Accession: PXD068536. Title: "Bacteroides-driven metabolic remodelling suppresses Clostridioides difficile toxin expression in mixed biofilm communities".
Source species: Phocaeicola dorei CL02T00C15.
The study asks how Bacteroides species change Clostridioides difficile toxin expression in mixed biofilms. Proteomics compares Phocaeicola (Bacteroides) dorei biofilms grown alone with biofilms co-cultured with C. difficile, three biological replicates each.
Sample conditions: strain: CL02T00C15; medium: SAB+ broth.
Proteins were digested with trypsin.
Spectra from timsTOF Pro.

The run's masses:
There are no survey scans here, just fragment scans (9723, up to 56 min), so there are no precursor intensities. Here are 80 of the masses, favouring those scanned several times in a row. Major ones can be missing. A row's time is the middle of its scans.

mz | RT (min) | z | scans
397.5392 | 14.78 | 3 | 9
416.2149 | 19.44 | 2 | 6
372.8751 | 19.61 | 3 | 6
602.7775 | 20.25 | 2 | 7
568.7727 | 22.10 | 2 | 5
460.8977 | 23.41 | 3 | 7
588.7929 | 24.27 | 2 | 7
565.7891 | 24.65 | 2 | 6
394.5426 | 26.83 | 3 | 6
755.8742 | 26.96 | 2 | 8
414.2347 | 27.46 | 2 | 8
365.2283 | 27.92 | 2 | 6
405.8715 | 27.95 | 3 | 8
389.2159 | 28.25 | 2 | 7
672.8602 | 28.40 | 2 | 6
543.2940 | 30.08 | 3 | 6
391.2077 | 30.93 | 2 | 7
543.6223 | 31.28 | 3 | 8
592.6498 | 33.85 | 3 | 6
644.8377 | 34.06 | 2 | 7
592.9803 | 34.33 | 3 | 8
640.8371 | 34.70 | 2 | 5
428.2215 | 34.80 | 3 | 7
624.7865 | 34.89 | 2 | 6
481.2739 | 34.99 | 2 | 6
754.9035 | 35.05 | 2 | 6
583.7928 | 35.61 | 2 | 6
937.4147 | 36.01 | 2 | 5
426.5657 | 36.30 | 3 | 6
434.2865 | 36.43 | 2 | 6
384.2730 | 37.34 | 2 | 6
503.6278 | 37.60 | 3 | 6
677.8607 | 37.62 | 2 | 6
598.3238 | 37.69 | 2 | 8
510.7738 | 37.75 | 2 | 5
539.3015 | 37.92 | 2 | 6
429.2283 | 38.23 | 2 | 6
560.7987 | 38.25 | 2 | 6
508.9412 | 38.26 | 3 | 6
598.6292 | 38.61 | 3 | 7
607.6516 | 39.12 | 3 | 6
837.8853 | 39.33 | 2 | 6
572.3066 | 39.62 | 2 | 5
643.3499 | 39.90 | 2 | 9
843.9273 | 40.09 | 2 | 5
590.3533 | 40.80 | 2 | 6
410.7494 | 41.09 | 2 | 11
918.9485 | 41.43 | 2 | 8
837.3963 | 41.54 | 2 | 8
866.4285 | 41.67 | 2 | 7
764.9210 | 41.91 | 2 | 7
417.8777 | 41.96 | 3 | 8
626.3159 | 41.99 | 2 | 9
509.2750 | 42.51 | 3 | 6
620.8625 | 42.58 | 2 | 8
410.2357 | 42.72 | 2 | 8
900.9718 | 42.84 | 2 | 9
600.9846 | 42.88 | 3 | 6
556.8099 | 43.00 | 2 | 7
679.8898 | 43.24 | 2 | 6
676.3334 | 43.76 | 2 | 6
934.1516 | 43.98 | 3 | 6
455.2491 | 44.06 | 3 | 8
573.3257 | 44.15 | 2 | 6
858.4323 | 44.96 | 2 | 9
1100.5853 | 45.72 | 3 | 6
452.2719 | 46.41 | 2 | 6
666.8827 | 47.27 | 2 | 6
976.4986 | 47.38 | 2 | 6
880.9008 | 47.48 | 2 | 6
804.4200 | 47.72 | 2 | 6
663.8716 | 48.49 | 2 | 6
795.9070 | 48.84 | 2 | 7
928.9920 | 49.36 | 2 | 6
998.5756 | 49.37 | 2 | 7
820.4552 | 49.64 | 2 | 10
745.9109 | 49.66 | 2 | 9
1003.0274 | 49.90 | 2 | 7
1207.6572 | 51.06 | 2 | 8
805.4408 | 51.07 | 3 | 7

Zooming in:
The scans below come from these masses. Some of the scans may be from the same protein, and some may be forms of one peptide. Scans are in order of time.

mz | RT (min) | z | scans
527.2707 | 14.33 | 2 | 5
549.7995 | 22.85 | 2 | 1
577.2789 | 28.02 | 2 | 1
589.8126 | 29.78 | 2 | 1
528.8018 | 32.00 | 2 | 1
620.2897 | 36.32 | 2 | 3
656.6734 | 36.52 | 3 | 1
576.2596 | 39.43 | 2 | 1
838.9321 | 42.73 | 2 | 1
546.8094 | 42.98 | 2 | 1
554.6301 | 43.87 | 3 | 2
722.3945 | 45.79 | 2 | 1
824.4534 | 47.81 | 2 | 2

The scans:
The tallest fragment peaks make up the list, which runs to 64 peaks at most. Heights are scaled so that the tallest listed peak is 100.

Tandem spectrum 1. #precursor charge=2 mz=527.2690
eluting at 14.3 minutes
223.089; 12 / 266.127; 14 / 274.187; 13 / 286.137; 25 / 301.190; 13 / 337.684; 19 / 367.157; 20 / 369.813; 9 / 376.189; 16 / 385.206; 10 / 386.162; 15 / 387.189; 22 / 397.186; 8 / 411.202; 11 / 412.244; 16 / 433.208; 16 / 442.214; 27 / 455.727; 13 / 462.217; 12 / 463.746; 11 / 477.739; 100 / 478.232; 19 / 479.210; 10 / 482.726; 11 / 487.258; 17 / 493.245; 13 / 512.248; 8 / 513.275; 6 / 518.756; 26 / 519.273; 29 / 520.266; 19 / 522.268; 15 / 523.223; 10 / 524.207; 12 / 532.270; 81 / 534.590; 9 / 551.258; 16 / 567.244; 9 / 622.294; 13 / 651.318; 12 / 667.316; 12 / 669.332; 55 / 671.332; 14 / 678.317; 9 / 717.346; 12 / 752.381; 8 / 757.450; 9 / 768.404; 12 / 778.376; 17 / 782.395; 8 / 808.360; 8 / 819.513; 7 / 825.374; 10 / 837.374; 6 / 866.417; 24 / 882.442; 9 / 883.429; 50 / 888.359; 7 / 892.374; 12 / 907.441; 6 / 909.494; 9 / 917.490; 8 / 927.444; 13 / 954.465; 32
Annotated peaks:
| m/z | ion |
|---|---|
| 532.270 | y4 |
| 669.332 | y5 +H |
| 768.404 | y6 +V |
| 883.429 | y7 +D |
| 442.214 | y7++ |
| 954.465 | y8 +A |
| 477.739 | y8++ |
| 286.137 | b3 +VAD |
| 385.206 | b4 +V |
| 522.268 | b5 +H |
| 778.376 | b7 +QQ |
| 907.441 | b8 +E |
| 387.189 | y3-NH3 |
| 651.318 | y5-H2O |
| 376.189 | y6-NH3++ |
| 866.417 | y7-NH3 |
| 433.208 | y7-H2O++ |
| 518.756 | p-NH3++ |
| 266.127 | HQ internal |
| 523.223 | HQQE internal |
What it could be:
  VADVHQQEK: 0.99

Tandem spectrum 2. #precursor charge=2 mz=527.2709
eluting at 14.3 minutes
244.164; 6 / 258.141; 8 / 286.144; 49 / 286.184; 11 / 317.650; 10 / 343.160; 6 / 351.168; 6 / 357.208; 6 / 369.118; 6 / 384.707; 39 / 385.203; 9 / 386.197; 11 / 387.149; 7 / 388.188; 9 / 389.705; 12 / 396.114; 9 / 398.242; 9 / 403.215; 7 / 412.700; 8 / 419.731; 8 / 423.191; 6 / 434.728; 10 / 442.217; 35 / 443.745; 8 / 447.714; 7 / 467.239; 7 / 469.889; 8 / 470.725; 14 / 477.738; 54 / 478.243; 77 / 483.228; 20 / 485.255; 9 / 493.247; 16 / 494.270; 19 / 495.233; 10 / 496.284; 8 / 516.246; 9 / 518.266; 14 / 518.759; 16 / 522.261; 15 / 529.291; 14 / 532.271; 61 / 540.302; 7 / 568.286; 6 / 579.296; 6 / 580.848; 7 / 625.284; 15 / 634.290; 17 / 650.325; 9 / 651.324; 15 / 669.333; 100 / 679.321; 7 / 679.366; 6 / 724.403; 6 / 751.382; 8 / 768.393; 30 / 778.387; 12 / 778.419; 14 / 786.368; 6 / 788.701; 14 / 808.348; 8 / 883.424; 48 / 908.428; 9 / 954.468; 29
Same precursor as scan 1 and at about the same time. The peaks in common include scan 1's b7, y4, y5, y6, y7, y7++, y8 and y8++.
Annotated peaks:
| m/z | ion |
|---|---|
| 532.271 | y4 |
| 669.333 | y5 +H |
| 768.393 | y6 +V |
| 384.707 | y6++ |
| 883.424 | y7 +D |
| 442.217 | y7++ |
| 954.468 | y8 +A |
| 477.738 | y8++ |
| 286.144 | b3 +VAD |
| 385.203 | b4 +V |
| 522.261 | b5 +H |
| 650.325 | b6 +Q |
| 778.387 | b7 +Q |
| 386.197 | y3-H2O |
| 651.324 | y5-H2O |
| 751.382 | y6-NH3 |
| 258.141 | a3 |
| 494.270 | a5 |
| 518.266 | p-H2O++ |
| 518.759 | p-NH3++ |
What it could be:
  VADVHQQEK: 0.99

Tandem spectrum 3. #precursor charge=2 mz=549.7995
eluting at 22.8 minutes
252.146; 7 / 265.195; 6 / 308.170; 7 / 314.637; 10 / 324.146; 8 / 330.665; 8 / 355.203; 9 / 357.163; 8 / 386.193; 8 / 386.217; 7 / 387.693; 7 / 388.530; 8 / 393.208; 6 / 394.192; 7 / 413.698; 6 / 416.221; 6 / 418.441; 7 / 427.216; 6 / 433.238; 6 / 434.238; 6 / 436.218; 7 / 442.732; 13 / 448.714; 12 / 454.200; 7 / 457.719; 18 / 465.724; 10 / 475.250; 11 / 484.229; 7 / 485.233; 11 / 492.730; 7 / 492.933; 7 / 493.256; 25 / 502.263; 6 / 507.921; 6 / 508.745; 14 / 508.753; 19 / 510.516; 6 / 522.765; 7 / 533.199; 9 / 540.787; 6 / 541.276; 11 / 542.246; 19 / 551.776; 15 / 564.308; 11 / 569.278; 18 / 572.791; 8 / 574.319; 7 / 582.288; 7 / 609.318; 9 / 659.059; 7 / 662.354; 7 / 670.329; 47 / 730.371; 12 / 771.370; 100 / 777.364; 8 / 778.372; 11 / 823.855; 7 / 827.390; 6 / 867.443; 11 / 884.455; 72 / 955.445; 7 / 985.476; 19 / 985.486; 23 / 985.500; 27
Annotated peaks:
| m/z | ion |
|---|---|
| 569.278 | y4 |
| 670.329 | y5 +T |
| 771.370 | y6 +T |
| 386.193 | y6++ |
| 884.455 | y7 +L |
| 442.732 | y7++ |
| 985.500 | y8 +T |
| 493.256 | y8++ |
| 867.443 | y7-NH3 |
| 540.787 | p-H2O++ |
| 541.276 | p-NH3++ |
What it could be:
  ITLTTEQHR: 0.99

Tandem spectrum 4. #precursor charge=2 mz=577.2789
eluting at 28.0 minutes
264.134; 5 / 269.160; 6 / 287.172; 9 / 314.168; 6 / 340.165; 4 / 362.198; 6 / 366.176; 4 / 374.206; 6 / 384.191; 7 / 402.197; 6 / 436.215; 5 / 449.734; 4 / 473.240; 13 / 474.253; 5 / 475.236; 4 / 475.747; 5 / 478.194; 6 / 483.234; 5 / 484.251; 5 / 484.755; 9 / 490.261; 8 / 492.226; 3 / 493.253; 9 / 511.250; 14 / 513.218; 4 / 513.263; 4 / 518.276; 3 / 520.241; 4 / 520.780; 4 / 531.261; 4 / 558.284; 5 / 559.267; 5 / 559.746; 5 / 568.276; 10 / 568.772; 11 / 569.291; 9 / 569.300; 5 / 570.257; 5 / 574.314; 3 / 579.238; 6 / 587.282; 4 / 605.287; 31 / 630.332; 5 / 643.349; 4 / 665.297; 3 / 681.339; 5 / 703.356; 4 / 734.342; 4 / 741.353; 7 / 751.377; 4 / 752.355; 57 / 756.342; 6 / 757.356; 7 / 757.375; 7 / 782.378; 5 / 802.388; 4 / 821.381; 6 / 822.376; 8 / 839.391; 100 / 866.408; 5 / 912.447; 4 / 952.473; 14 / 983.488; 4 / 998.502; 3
Annotated peaks:
| m/z | ion |
|---|---|
| 362.198 | y3 +TNK |
| 490.261 | y4 +Q |
| 605.287 | y5 +D |
| 752.355 | y6 +F |
| 839.391 | y7 +S |
| 952.473 | y8 +L |
| 402.197 | b5 |
| 587.282 | y5-H2O |
| 734.342 | y6-H2O |
| 821.381 | y7-H2O |
| 511.250 | y9-H2O++ |
| 384.191 | b5-H2O |
| 568.276 | p-H2O++ |
| 478.194 | SFDQ internal |
| 568.772 | p-H2O++ 13C |
What it could be:
  GGSLSFDQTNK: 0.99

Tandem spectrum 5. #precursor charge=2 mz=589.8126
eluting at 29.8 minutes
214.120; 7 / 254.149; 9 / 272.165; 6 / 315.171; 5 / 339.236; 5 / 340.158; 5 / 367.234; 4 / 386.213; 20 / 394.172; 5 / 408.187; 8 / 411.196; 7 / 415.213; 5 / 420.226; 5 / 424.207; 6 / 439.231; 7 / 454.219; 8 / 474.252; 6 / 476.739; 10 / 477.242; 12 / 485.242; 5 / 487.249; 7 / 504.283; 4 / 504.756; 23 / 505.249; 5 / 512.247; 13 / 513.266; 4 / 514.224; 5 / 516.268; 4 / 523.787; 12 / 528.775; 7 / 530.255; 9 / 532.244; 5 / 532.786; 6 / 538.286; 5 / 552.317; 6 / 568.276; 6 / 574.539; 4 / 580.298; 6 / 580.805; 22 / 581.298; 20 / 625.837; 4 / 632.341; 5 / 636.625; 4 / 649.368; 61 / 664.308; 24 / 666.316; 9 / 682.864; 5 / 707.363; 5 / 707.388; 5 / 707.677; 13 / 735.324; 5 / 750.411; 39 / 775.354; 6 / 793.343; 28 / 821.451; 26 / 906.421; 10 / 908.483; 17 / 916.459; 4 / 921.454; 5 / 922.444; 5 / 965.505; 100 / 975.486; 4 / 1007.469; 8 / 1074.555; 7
Annotated peaks:
| m/z | ion |
|---|---|
| 439.231 | y3 +YTR |
| 552.317 | y4 +L |
| 649.368 | y5 +P |
| 750.411 | y6 +T |
| 821.451 | y7 +A |
| 908.483 | y8 +S |
| 965.505 | y9 +G |
| 532.786 | y10++ +V |
| 214.120 | b2 +NV |
| 530.255 | b6 |
| 632.341 | y5-NH3 |
| 474.252 | y9-H2O++ |
| 523.787 | y10-H2O++ |
| 340.158 | b4-H2O |
| 411.196 | b5-H2O |
| 512.247 | b6-H2O |
| 580.805 | p-H2O++ |
| 581.298 | p-NH3++ |
What it could be:
  NVGSATPLYTR: 0.99

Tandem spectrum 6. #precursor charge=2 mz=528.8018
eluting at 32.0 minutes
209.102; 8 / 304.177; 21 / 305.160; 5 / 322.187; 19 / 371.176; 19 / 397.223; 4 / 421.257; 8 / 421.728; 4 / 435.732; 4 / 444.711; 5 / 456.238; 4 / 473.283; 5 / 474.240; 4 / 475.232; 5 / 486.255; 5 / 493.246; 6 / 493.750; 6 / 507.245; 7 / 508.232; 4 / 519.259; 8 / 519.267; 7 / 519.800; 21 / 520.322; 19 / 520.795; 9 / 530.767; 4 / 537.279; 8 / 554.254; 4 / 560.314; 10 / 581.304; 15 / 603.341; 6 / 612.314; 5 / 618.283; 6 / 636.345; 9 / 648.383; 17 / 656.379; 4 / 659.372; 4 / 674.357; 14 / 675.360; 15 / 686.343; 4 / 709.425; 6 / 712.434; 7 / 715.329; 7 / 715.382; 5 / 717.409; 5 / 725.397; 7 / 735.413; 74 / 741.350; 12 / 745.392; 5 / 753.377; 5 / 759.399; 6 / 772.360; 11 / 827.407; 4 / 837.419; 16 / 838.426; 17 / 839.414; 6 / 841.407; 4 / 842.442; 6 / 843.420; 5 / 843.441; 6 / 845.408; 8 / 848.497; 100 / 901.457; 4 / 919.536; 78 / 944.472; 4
Annotated peaks:
| m/z | ion |
|---|---|
| 421.257 | y3 +VFR |
| 520.322 | y4 +V |
| 648.383 | y5 +Q |
| 848.497 | y7 +LS |
| 919.536 | y8 +A |
| 209.102 | b2 +HA |
| 322.187 | b3 +L |
| 537.279 | b5 +SQ |
| 636.345 | b6 +V |
| 735.413 | b7 +V |
| 305.160 | y2-NH3 |
| 304.177 | b3-H2O |
| 519.267 | b5-H2O |
| 717.409 | b7-H2O |
| 519.800 | p-H2O++ |
What it could be:
  HALSQVVFR: 0.99

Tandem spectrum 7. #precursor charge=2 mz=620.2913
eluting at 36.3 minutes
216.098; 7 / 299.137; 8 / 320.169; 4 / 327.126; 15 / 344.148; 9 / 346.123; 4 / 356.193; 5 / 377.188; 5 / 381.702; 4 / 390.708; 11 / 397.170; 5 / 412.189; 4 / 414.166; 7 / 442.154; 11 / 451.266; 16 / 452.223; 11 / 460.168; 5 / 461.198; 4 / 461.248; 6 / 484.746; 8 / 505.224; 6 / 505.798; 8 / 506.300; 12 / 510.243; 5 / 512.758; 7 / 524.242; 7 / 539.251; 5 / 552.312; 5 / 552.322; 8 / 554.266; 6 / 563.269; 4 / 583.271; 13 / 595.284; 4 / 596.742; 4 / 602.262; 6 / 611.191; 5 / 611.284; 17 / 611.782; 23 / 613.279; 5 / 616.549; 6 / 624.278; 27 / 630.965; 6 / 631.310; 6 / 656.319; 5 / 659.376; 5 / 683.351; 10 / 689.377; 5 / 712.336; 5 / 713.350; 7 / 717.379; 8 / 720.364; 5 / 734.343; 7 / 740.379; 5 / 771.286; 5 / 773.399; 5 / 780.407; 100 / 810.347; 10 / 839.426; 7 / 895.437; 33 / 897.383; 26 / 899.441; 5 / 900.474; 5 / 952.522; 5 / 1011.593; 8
Annotated peaks:
| m/z | ion |
|---|---|
| 451.266 | y3 +LYR |
| 552.312 | y4 +T |
| 683.351 | y5 +M |
| 780.407 | y6 +P |
| 390.708 | y6++ |
| 895.437 | y7 +D |
| 563.269 | y9++ +TE |
| 216.098 | b3 +GGT |
| 460.168 | b5 +ED |
| 320.169 | y2-H2O |
| 381.702 | y6-H2O++ |
| 554.266 | y9-H2O++ |
| 583.271 | y10-NH3++ |
| 327.126 | b4-H2O |
| 442.154 | b5-H2O |
| 771.286 | b8-H2O |
| 611.284 | p-H2O++ |
| 611.782 | p-NH3++ |
| 346.123 | TED internal |
What it could be:
  GGTEDPMTLYR: 0.99

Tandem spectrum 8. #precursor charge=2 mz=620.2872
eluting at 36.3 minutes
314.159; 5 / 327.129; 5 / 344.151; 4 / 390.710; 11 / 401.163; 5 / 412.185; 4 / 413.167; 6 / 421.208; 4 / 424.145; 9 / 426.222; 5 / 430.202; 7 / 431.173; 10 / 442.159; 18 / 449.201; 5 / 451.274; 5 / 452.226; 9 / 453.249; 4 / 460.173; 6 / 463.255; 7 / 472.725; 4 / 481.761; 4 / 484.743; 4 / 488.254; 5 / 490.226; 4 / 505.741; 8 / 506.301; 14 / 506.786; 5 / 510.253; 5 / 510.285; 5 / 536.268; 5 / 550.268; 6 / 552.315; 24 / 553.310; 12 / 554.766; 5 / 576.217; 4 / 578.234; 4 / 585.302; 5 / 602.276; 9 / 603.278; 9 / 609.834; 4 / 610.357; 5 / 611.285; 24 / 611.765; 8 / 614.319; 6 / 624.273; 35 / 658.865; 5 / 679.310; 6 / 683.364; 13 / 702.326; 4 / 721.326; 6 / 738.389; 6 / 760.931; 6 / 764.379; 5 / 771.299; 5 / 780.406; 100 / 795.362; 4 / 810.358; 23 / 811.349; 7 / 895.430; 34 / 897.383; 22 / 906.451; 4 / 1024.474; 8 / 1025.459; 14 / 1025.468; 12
The same precursor as scan 7 and at about the same time. Shared peaks include that scan's b5, y3, y4, y5, y6, y6++ and y7.
Annotated peaks:
| m/z | ion |
|---|---|
| 451.274 | y3 +LYR |
| 552.315 | y4 +T |
| 683.364 | y5 +M |
| 780.406 | y6 +P |
| 390.710 | y6++ |
| 895.430 | y7 +D |
| 1024.474 | y8 +E |
| 460.173 | b5 |
| 554.766 | y9-NH3++ |
| 327.129 | b4-H2O |
| 442.159 | b5-H2O |
| 771.299 | b8-H2O |
| 611.285 | p-H2O++ |
| 611.765 | p-NH3++ |
What it could be:
  GGTEDPMTLYR: 0.99

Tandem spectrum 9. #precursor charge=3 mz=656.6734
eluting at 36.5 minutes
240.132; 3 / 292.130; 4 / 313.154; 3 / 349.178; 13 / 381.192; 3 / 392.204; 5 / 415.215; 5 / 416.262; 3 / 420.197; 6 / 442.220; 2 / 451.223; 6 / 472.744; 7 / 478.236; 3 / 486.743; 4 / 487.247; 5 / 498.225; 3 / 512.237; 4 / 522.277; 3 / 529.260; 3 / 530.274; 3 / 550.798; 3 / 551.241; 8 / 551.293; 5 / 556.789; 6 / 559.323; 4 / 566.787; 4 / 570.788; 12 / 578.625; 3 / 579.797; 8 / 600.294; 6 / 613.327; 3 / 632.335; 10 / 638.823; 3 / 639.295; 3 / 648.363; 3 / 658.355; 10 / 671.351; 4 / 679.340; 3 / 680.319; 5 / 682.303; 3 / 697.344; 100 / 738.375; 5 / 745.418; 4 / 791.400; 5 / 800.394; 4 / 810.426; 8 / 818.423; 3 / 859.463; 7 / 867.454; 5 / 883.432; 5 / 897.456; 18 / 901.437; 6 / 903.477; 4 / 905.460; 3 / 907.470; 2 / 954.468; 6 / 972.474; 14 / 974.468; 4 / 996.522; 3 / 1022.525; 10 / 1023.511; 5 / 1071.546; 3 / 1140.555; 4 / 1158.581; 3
Annotated peaks:
| m/z | ion |
|---|---|
| 415.215 | y3 +HMK |
| 529.260 | y4 +N |
| 600.294 | y5 +A |
| 697.344 | y6 +P |
| 349.178 | y6++ |
| 810.426 | y7 +L |
| 897.456 | y8 +S |
| 996.522 | y9 +V |
| 867.454 | y16++ |
| 671.351 | b6 |
| 800.394 | b7 +E |
| 901.437 | b8 +T |
| 451.223 | b8++ |
| 972.474 | b9 +A |
| 486.743 | b9++ |
| 1071.546 | b10 +V |
| 1158.581 | b11 +S |
| 579.797 | b11++ |
| 512.237 | y4-NH3 |
| 680.319 | y6-NH3 |
| 883.432 | b8-H2O |
| 442.220 | b8-H2O++ |
| 954.468 | b9-H2O |
| 1140.555 | b11-H2O |
| 570.788 | b11-H2O++ |
| 420.197 | PANH internal |
| 551.241 | PANHM internal |
What it could be:
  YAVSHLETAVSLPANHMK: 0.99
Probable second peptide in the scan: YQYNITDQIR (2+, m/z 657.33): b2 292.130, y3 416.262, y5 632.335, y6 745.418, y7 859.463, y8 1022.525

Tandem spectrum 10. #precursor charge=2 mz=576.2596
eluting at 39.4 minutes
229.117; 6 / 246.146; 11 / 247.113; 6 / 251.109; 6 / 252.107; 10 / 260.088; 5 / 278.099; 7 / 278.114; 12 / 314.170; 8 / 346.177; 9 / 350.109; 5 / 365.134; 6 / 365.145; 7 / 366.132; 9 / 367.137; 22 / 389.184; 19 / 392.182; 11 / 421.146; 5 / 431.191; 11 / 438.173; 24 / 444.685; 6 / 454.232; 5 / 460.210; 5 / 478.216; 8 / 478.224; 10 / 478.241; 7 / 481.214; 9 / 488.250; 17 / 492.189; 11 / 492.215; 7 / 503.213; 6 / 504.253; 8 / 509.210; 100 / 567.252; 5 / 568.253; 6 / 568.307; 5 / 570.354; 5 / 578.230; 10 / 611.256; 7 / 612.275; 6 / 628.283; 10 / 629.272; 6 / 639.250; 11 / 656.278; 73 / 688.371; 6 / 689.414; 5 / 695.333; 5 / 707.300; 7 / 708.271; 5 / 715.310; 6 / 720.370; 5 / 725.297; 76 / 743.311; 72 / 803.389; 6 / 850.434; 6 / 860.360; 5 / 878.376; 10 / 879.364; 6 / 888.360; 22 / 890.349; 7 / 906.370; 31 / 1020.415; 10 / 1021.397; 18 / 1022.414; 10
Annotated peaks:
| m/z | ion |
|---|---|
| 246.146 | y2 +NL |
| 252.107 | b2 +NH |
| 367.137 | b3 +D |
| 438.173 | b4 +A |
| 509.210 | b5 +A |
| 656.278 | b6 +F |
| 743.311 | b7 +S |
| 906.370 | b8 +Y |
| 1020.415 | b9 +N |
| 229.117 | y2-NH3 |
| 392.182 | y3-NH3 |
| 350.109 | b3-NH3 |
| 421.146 | b4-NH3 |
| 639.250 | b6-NH3 |
| 725.297 | b7-H2O |
| 888.360 | b8-H2O |
| 444.685 | b8-H2O++ |
| 481.214 | a5 |
| 628.283 | a6 |
| 715.310 | a7 |
| 878.376 | a8 |
| 567.252 | p-H2O++ |
| 278.114 | YN internal |
| 365.145 | SYN internal |
What it could be:
  NHDAAFSYNL: 0.99

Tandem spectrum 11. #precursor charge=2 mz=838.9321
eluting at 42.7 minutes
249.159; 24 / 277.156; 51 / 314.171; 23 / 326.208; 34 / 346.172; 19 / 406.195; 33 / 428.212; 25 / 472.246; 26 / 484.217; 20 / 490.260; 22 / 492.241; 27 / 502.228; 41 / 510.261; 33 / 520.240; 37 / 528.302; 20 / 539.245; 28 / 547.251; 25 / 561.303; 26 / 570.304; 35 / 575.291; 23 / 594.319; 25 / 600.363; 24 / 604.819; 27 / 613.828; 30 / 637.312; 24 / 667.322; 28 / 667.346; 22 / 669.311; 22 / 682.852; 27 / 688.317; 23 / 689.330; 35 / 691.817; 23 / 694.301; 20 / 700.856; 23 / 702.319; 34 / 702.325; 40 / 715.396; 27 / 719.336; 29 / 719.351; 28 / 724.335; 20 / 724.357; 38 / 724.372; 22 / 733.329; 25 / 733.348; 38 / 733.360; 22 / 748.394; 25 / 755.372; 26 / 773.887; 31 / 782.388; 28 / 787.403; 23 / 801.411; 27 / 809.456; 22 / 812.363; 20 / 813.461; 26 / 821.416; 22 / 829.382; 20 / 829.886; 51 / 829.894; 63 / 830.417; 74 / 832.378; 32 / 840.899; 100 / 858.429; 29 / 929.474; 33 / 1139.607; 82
Annotated peaks:
| m/z | ion |
|---|---|
| 688.317 | y5 |
| 787.403 | y6 +V |
| 858.429 | y7 +A |
| 929.474 | y8 +A |
| 1139.607 | y10 +PL |
| 570.304 | y10++ |
| 613.828 | y11++ +S |
| 700.856 | y13++ +SS |
| 782.388 | y14++ +Y |
| 277.156 | b2 +IY |
| 748.394 | b7 |
| 561.303 | y10-H2O++ |
| 604.819 | y11-H2O++ |
| 773.887 | y14-NH3++ |
| 346.172 | b3-H2O |
| 520.240 | b5-H2O |
| 801.411 | b8-H2O |
| 249.159 | a2 |
| 830.417 | p-NH3++ |
What it could be:
  IYSSSPLAAVNYTYK: 0.99

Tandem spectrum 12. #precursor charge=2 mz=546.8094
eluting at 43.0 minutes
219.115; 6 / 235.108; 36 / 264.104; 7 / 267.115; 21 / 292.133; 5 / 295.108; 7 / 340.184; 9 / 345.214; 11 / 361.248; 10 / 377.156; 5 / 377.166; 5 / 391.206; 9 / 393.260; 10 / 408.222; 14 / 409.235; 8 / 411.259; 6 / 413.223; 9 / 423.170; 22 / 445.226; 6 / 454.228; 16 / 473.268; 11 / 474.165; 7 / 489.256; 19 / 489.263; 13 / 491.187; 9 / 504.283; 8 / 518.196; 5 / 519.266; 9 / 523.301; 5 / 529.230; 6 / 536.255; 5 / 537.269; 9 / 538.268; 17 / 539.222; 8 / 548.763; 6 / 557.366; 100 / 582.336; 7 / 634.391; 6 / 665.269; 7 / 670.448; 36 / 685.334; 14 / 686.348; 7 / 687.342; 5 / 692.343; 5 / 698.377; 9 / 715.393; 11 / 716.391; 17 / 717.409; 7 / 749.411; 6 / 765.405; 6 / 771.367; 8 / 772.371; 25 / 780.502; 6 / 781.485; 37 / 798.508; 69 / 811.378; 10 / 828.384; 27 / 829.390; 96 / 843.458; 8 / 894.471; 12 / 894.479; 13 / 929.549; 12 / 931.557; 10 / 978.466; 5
Annotated peaks:
| m/z | ion |
|---|---|
| 361.248 | y3 +TIK |
| 557.366 | y5 +PV |
| 670.448 | y6 +I |
| 798.508 | y7 +Q |
| 929.549 | y8 +M |
| 295.108 | b2 +YM |
| 423.170 | b3 +Q |
| 536.255 | b4 +I |
| 780.502 | y7-H2O |
| 781.485 | y7-NH3 |
| 267.115 | a2 |
| 411.259 | IPVT internal |
What it could be:
  YMQIPVTIK: 0.99
Probable second peptide in the scan: DFGSFENFK (2+, m/z 545.75): y3 408.222, y4 537.269, y6 771.367, y7 828.384

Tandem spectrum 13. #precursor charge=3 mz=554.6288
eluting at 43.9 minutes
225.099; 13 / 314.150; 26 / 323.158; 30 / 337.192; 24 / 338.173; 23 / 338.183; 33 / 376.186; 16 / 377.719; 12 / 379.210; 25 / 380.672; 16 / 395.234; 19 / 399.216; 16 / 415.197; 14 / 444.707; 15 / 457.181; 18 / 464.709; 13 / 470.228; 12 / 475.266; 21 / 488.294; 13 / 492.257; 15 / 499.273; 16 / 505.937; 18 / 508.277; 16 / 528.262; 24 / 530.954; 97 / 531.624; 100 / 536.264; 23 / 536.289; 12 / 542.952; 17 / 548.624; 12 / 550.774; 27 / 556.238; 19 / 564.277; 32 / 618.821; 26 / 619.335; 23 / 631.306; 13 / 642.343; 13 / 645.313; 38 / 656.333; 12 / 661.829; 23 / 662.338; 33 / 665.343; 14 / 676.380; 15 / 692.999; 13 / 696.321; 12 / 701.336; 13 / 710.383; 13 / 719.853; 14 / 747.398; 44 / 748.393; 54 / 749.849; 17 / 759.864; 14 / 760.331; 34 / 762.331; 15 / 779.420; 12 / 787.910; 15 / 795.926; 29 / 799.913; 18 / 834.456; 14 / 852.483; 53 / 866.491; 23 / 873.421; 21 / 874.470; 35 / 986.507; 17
Annotated peaks:
| m/z | ion |
|---|---|
| 379.210 | y3 +FGR |
| 645.313 | y5 +EH |
| 323.158 | y5++ |
| 760.331 | y6 +D |
| 380.672 | y6++ |
| 873.421 | y7 +L |
| 986.507 | y8 +L |
| 618.821 | y10++ +HL |
| 662.338 | y11++ +S |
| 747.398 | y13++ +GL |
| 795.926 | y14++ +P |
| 530.954 | y14+++ |
| 676.380 | b7 |
| 395.234 | b8++ +L |
| 642.343 | b12++ |
| 314.150 | y5-H2O++ |
| 710.383 | y12-NH3++ |
| 548.624 | p-H2O+++ |
| 338.183 | LSH internal |
| 492.257 | PGLSH internal |
What it could be:
  APGLSHLLLDEHFGR: 0.99

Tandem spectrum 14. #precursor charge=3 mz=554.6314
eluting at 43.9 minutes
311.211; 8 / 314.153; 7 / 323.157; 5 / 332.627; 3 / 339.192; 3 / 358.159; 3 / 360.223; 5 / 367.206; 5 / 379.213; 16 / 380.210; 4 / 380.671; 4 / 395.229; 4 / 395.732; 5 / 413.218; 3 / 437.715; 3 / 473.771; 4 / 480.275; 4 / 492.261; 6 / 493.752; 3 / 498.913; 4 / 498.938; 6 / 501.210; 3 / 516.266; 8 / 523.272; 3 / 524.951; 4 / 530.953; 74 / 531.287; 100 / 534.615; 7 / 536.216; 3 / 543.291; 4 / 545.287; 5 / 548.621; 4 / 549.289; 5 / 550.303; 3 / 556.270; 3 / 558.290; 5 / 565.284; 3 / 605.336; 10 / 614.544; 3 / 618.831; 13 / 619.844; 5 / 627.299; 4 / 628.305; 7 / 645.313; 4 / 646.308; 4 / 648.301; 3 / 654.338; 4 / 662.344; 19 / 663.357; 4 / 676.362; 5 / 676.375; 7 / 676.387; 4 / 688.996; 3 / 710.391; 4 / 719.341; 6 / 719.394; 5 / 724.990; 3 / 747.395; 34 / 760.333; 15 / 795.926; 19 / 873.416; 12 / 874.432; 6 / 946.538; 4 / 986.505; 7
Same precursor as scan 13 and at about the same time. The peaks in common include scan 13's y6++, y7, y8, y10++, y11++, y13++, y14++ and y14+++.
Annotated peaks:
| m/z | ion |
|---|---|
| 379.213 | y3 +FGR |
| 516.266 | y4 +H |
| 645.313 | y5 +E |
| 323.157 | y5++ |
| 760.333 | y6 +D |
| 380.671 | y6++ |
| 873.416 | y7 +L |
| 986.505 | y8 +L |
| 493.752 | y8++ |
| 550.303 | y9++ +L |
| 618.831 | y10++ +H |
| 662.344 | y11++ +S |
| 747.395 | y13++ +GL |
| 795.926 | y14++ +P |
| 530.953 | y14+++ |
| 676.375 | b7 |
| 395.229 | b8++ +L |
| 627.299 | y5-H2O |
| 314.153 | y5-H2O++ |
| 545.287 | b6-H2O |
| 548.621 | p-H2O+++ |
| 358.159 | LDE internal |
| 605.336 | PGLSHL internal |
| 531.287 | y14+++ 13C |
What it could be:
  APGLSHLLLDEHFGR: 0.99

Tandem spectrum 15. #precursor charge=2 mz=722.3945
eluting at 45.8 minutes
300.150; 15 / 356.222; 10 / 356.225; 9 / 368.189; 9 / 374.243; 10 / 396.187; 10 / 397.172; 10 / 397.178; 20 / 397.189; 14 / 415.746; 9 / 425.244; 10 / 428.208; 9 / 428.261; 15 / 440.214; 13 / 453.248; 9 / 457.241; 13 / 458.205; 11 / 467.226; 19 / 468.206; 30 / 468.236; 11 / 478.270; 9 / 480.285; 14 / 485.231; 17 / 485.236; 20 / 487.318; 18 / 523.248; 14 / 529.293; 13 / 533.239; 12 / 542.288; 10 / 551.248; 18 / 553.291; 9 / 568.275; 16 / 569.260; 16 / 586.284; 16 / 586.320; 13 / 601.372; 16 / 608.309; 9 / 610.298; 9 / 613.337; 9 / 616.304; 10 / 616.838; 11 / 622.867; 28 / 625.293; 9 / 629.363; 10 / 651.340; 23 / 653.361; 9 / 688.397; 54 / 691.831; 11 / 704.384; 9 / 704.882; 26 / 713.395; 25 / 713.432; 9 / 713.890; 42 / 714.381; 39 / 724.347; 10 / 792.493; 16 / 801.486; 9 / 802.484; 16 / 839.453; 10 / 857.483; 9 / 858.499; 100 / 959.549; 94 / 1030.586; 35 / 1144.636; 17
Annotated peaks:
| m/z | ion |
|---|---|
| 374.243 | y3 +LNK |
| 487.318 | y4 +L |
| 601.372 | y5 +N |
| 688.397 | y6 +S |
| 801.486 | y7 +I |
| 858.499 | y8 +G |
| 959.549 | y9 +T |
| 480.285 | y9++ |
| 1030.586 | y10 +A |
| 1144.636 | y11 +N |
| 629.363 | y12++ +L |
| 300.150 | b3 +EGL |
| 485.236 | b5 +NA |
| 586.284 | b6 +T |
| 396.187 | b4-H2O |
| 397.172 | b4-NH3 |
| 467.226 | b5-H2O |
| 468.206 | b5-NH3 |
| 568.275 | b6-H2O |
| 569.260 | b6-NH3 |
| 625.293 | b7-H2O |
| 457.241 | a5 |
| 713.395 | p-H2O++ |
| 713.890 | p-NH3++ |
What it could be:
  EGLNATGISNLLNK: 0.99

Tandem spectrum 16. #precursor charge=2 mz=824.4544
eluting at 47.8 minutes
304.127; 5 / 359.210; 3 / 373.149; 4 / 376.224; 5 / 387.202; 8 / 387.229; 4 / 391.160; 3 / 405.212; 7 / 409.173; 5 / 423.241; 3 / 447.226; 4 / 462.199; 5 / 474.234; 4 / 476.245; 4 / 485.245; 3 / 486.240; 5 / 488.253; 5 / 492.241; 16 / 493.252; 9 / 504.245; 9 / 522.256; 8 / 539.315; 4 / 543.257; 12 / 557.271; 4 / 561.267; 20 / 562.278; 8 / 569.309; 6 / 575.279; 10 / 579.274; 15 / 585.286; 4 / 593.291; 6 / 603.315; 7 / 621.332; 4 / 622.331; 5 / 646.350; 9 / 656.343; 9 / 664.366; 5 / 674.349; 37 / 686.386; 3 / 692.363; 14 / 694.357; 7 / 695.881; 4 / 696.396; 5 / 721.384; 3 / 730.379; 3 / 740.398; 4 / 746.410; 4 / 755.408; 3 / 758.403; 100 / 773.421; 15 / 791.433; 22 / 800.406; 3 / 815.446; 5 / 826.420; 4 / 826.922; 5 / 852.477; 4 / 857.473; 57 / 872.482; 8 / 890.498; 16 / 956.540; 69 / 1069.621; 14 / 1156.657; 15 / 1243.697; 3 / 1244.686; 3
Annotated peaks:
| m/z | ion |
|---|---|
| 376.224 | y4 |
| 562.278 | y6 +DA |
| 758.403 | y8 +PV |
| 857.473 | y9 +V |
| 956.540 | y10 +V |
| 1069.621 | y11 +I |
| 1156.657 | y12 +S |
| 1243.697 | y13 +S |
| 695.881 | y14++ +F |
| 405.212 | b4 |
| 492.241 | b5 +S |
| 579.274 | b6 +S |
| 692.363 | b7 +I |
| 791.433 | b8 +V |
| 890.498 | b9 +V |
| 740.398 | y8-H2O |
| 387.202 | b4-H2O |
| 474.234 | b5-H2O |
| 561.267 | b6-H2O |
| 674.349 | b7-H2O |
| 773.421 | b8-H2O |
| 872.482 | b9-H2O |
| 664.366 | a7 |
| 815.446 | p-H2O++ |
| 409.173 | SFSS internal |
What it could be:
  AVSFSSIVVPVDATAGK: 0.99

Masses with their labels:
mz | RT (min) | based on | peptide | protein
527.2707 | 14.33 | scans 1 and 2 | VADVHQQEK | M3 family peptidase (A0A412ZCF1)
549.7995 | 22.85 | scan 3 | ITLTTEQHR | M3 family peptidase (A0A412ZCF1)
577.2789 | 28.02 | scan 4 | GGSLSFDQTNK | Uncharacterized protein (A0AA37P130)
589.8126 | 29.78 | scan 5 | NVGSATPLYTR | Fimbrillin family protein (A0A4Q5I0Q9)
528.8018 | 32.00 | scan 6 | HALSQVVFR | Fimbrillin family protein (A0A4Q5I0Q9)
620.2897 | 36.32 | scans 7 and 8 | GGTEDPMTLYR | M3 family peptidase (A0A412ZCF1)
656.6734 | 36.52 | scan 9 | YAVSHLETAVSLPANHMK | Uncharacterized protein (A0AA37P130)
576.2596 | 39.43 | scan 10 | NHDAAFSYNL | DUF5033 domain-containing protein (A0A076IW22)
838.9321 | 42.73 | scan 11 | IYSSSPLAAVNYTYK | DUF4595 domain-containing protein (A0A4R4GCP0)
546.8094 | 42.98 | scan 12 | YMQIPVTIK | DUF5033 domain-containing protein (A0A076IW22)
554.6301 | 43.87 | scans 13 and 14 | APGLSHLLLDEHFGR | gnd
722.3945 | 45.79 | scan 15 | EGLNATGISNLLNK | ackA
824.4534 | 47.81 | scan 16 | AVSFSSIVVPVDATAGK | Fimbrillin family protein (A0A4Q5I0Q9)

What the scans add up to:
- Scans 1, 2, 3, 7 and 8: 3 peptides of M3 family peptidase (DWW04_09850, A0A412ZCF1). These scans cover residues 135-143, 147-155 and 666-676 of its 695 residues.
- Scans 4 and 9: 2 peptides of Uncharacterized protein (CE91St7_10100, A0AA37P130). These scans cover residues 226-236 and 362-379 of its 415 residues.
- Scans 5, 6 and 16: 3 peptides of Fimbrillin family protein (F2Y51_11580, A0A4Q5I0Q9). These scans cover residues 151-159, 179-189 and 219-235 of its 304 residues.
- Scans 10 and 12: 2 peptides of DUF5033 domain-containing protein (E1I98_23340, A0A076IW22). These scans cover residues 177-185 and 192-201 of its 201 residues.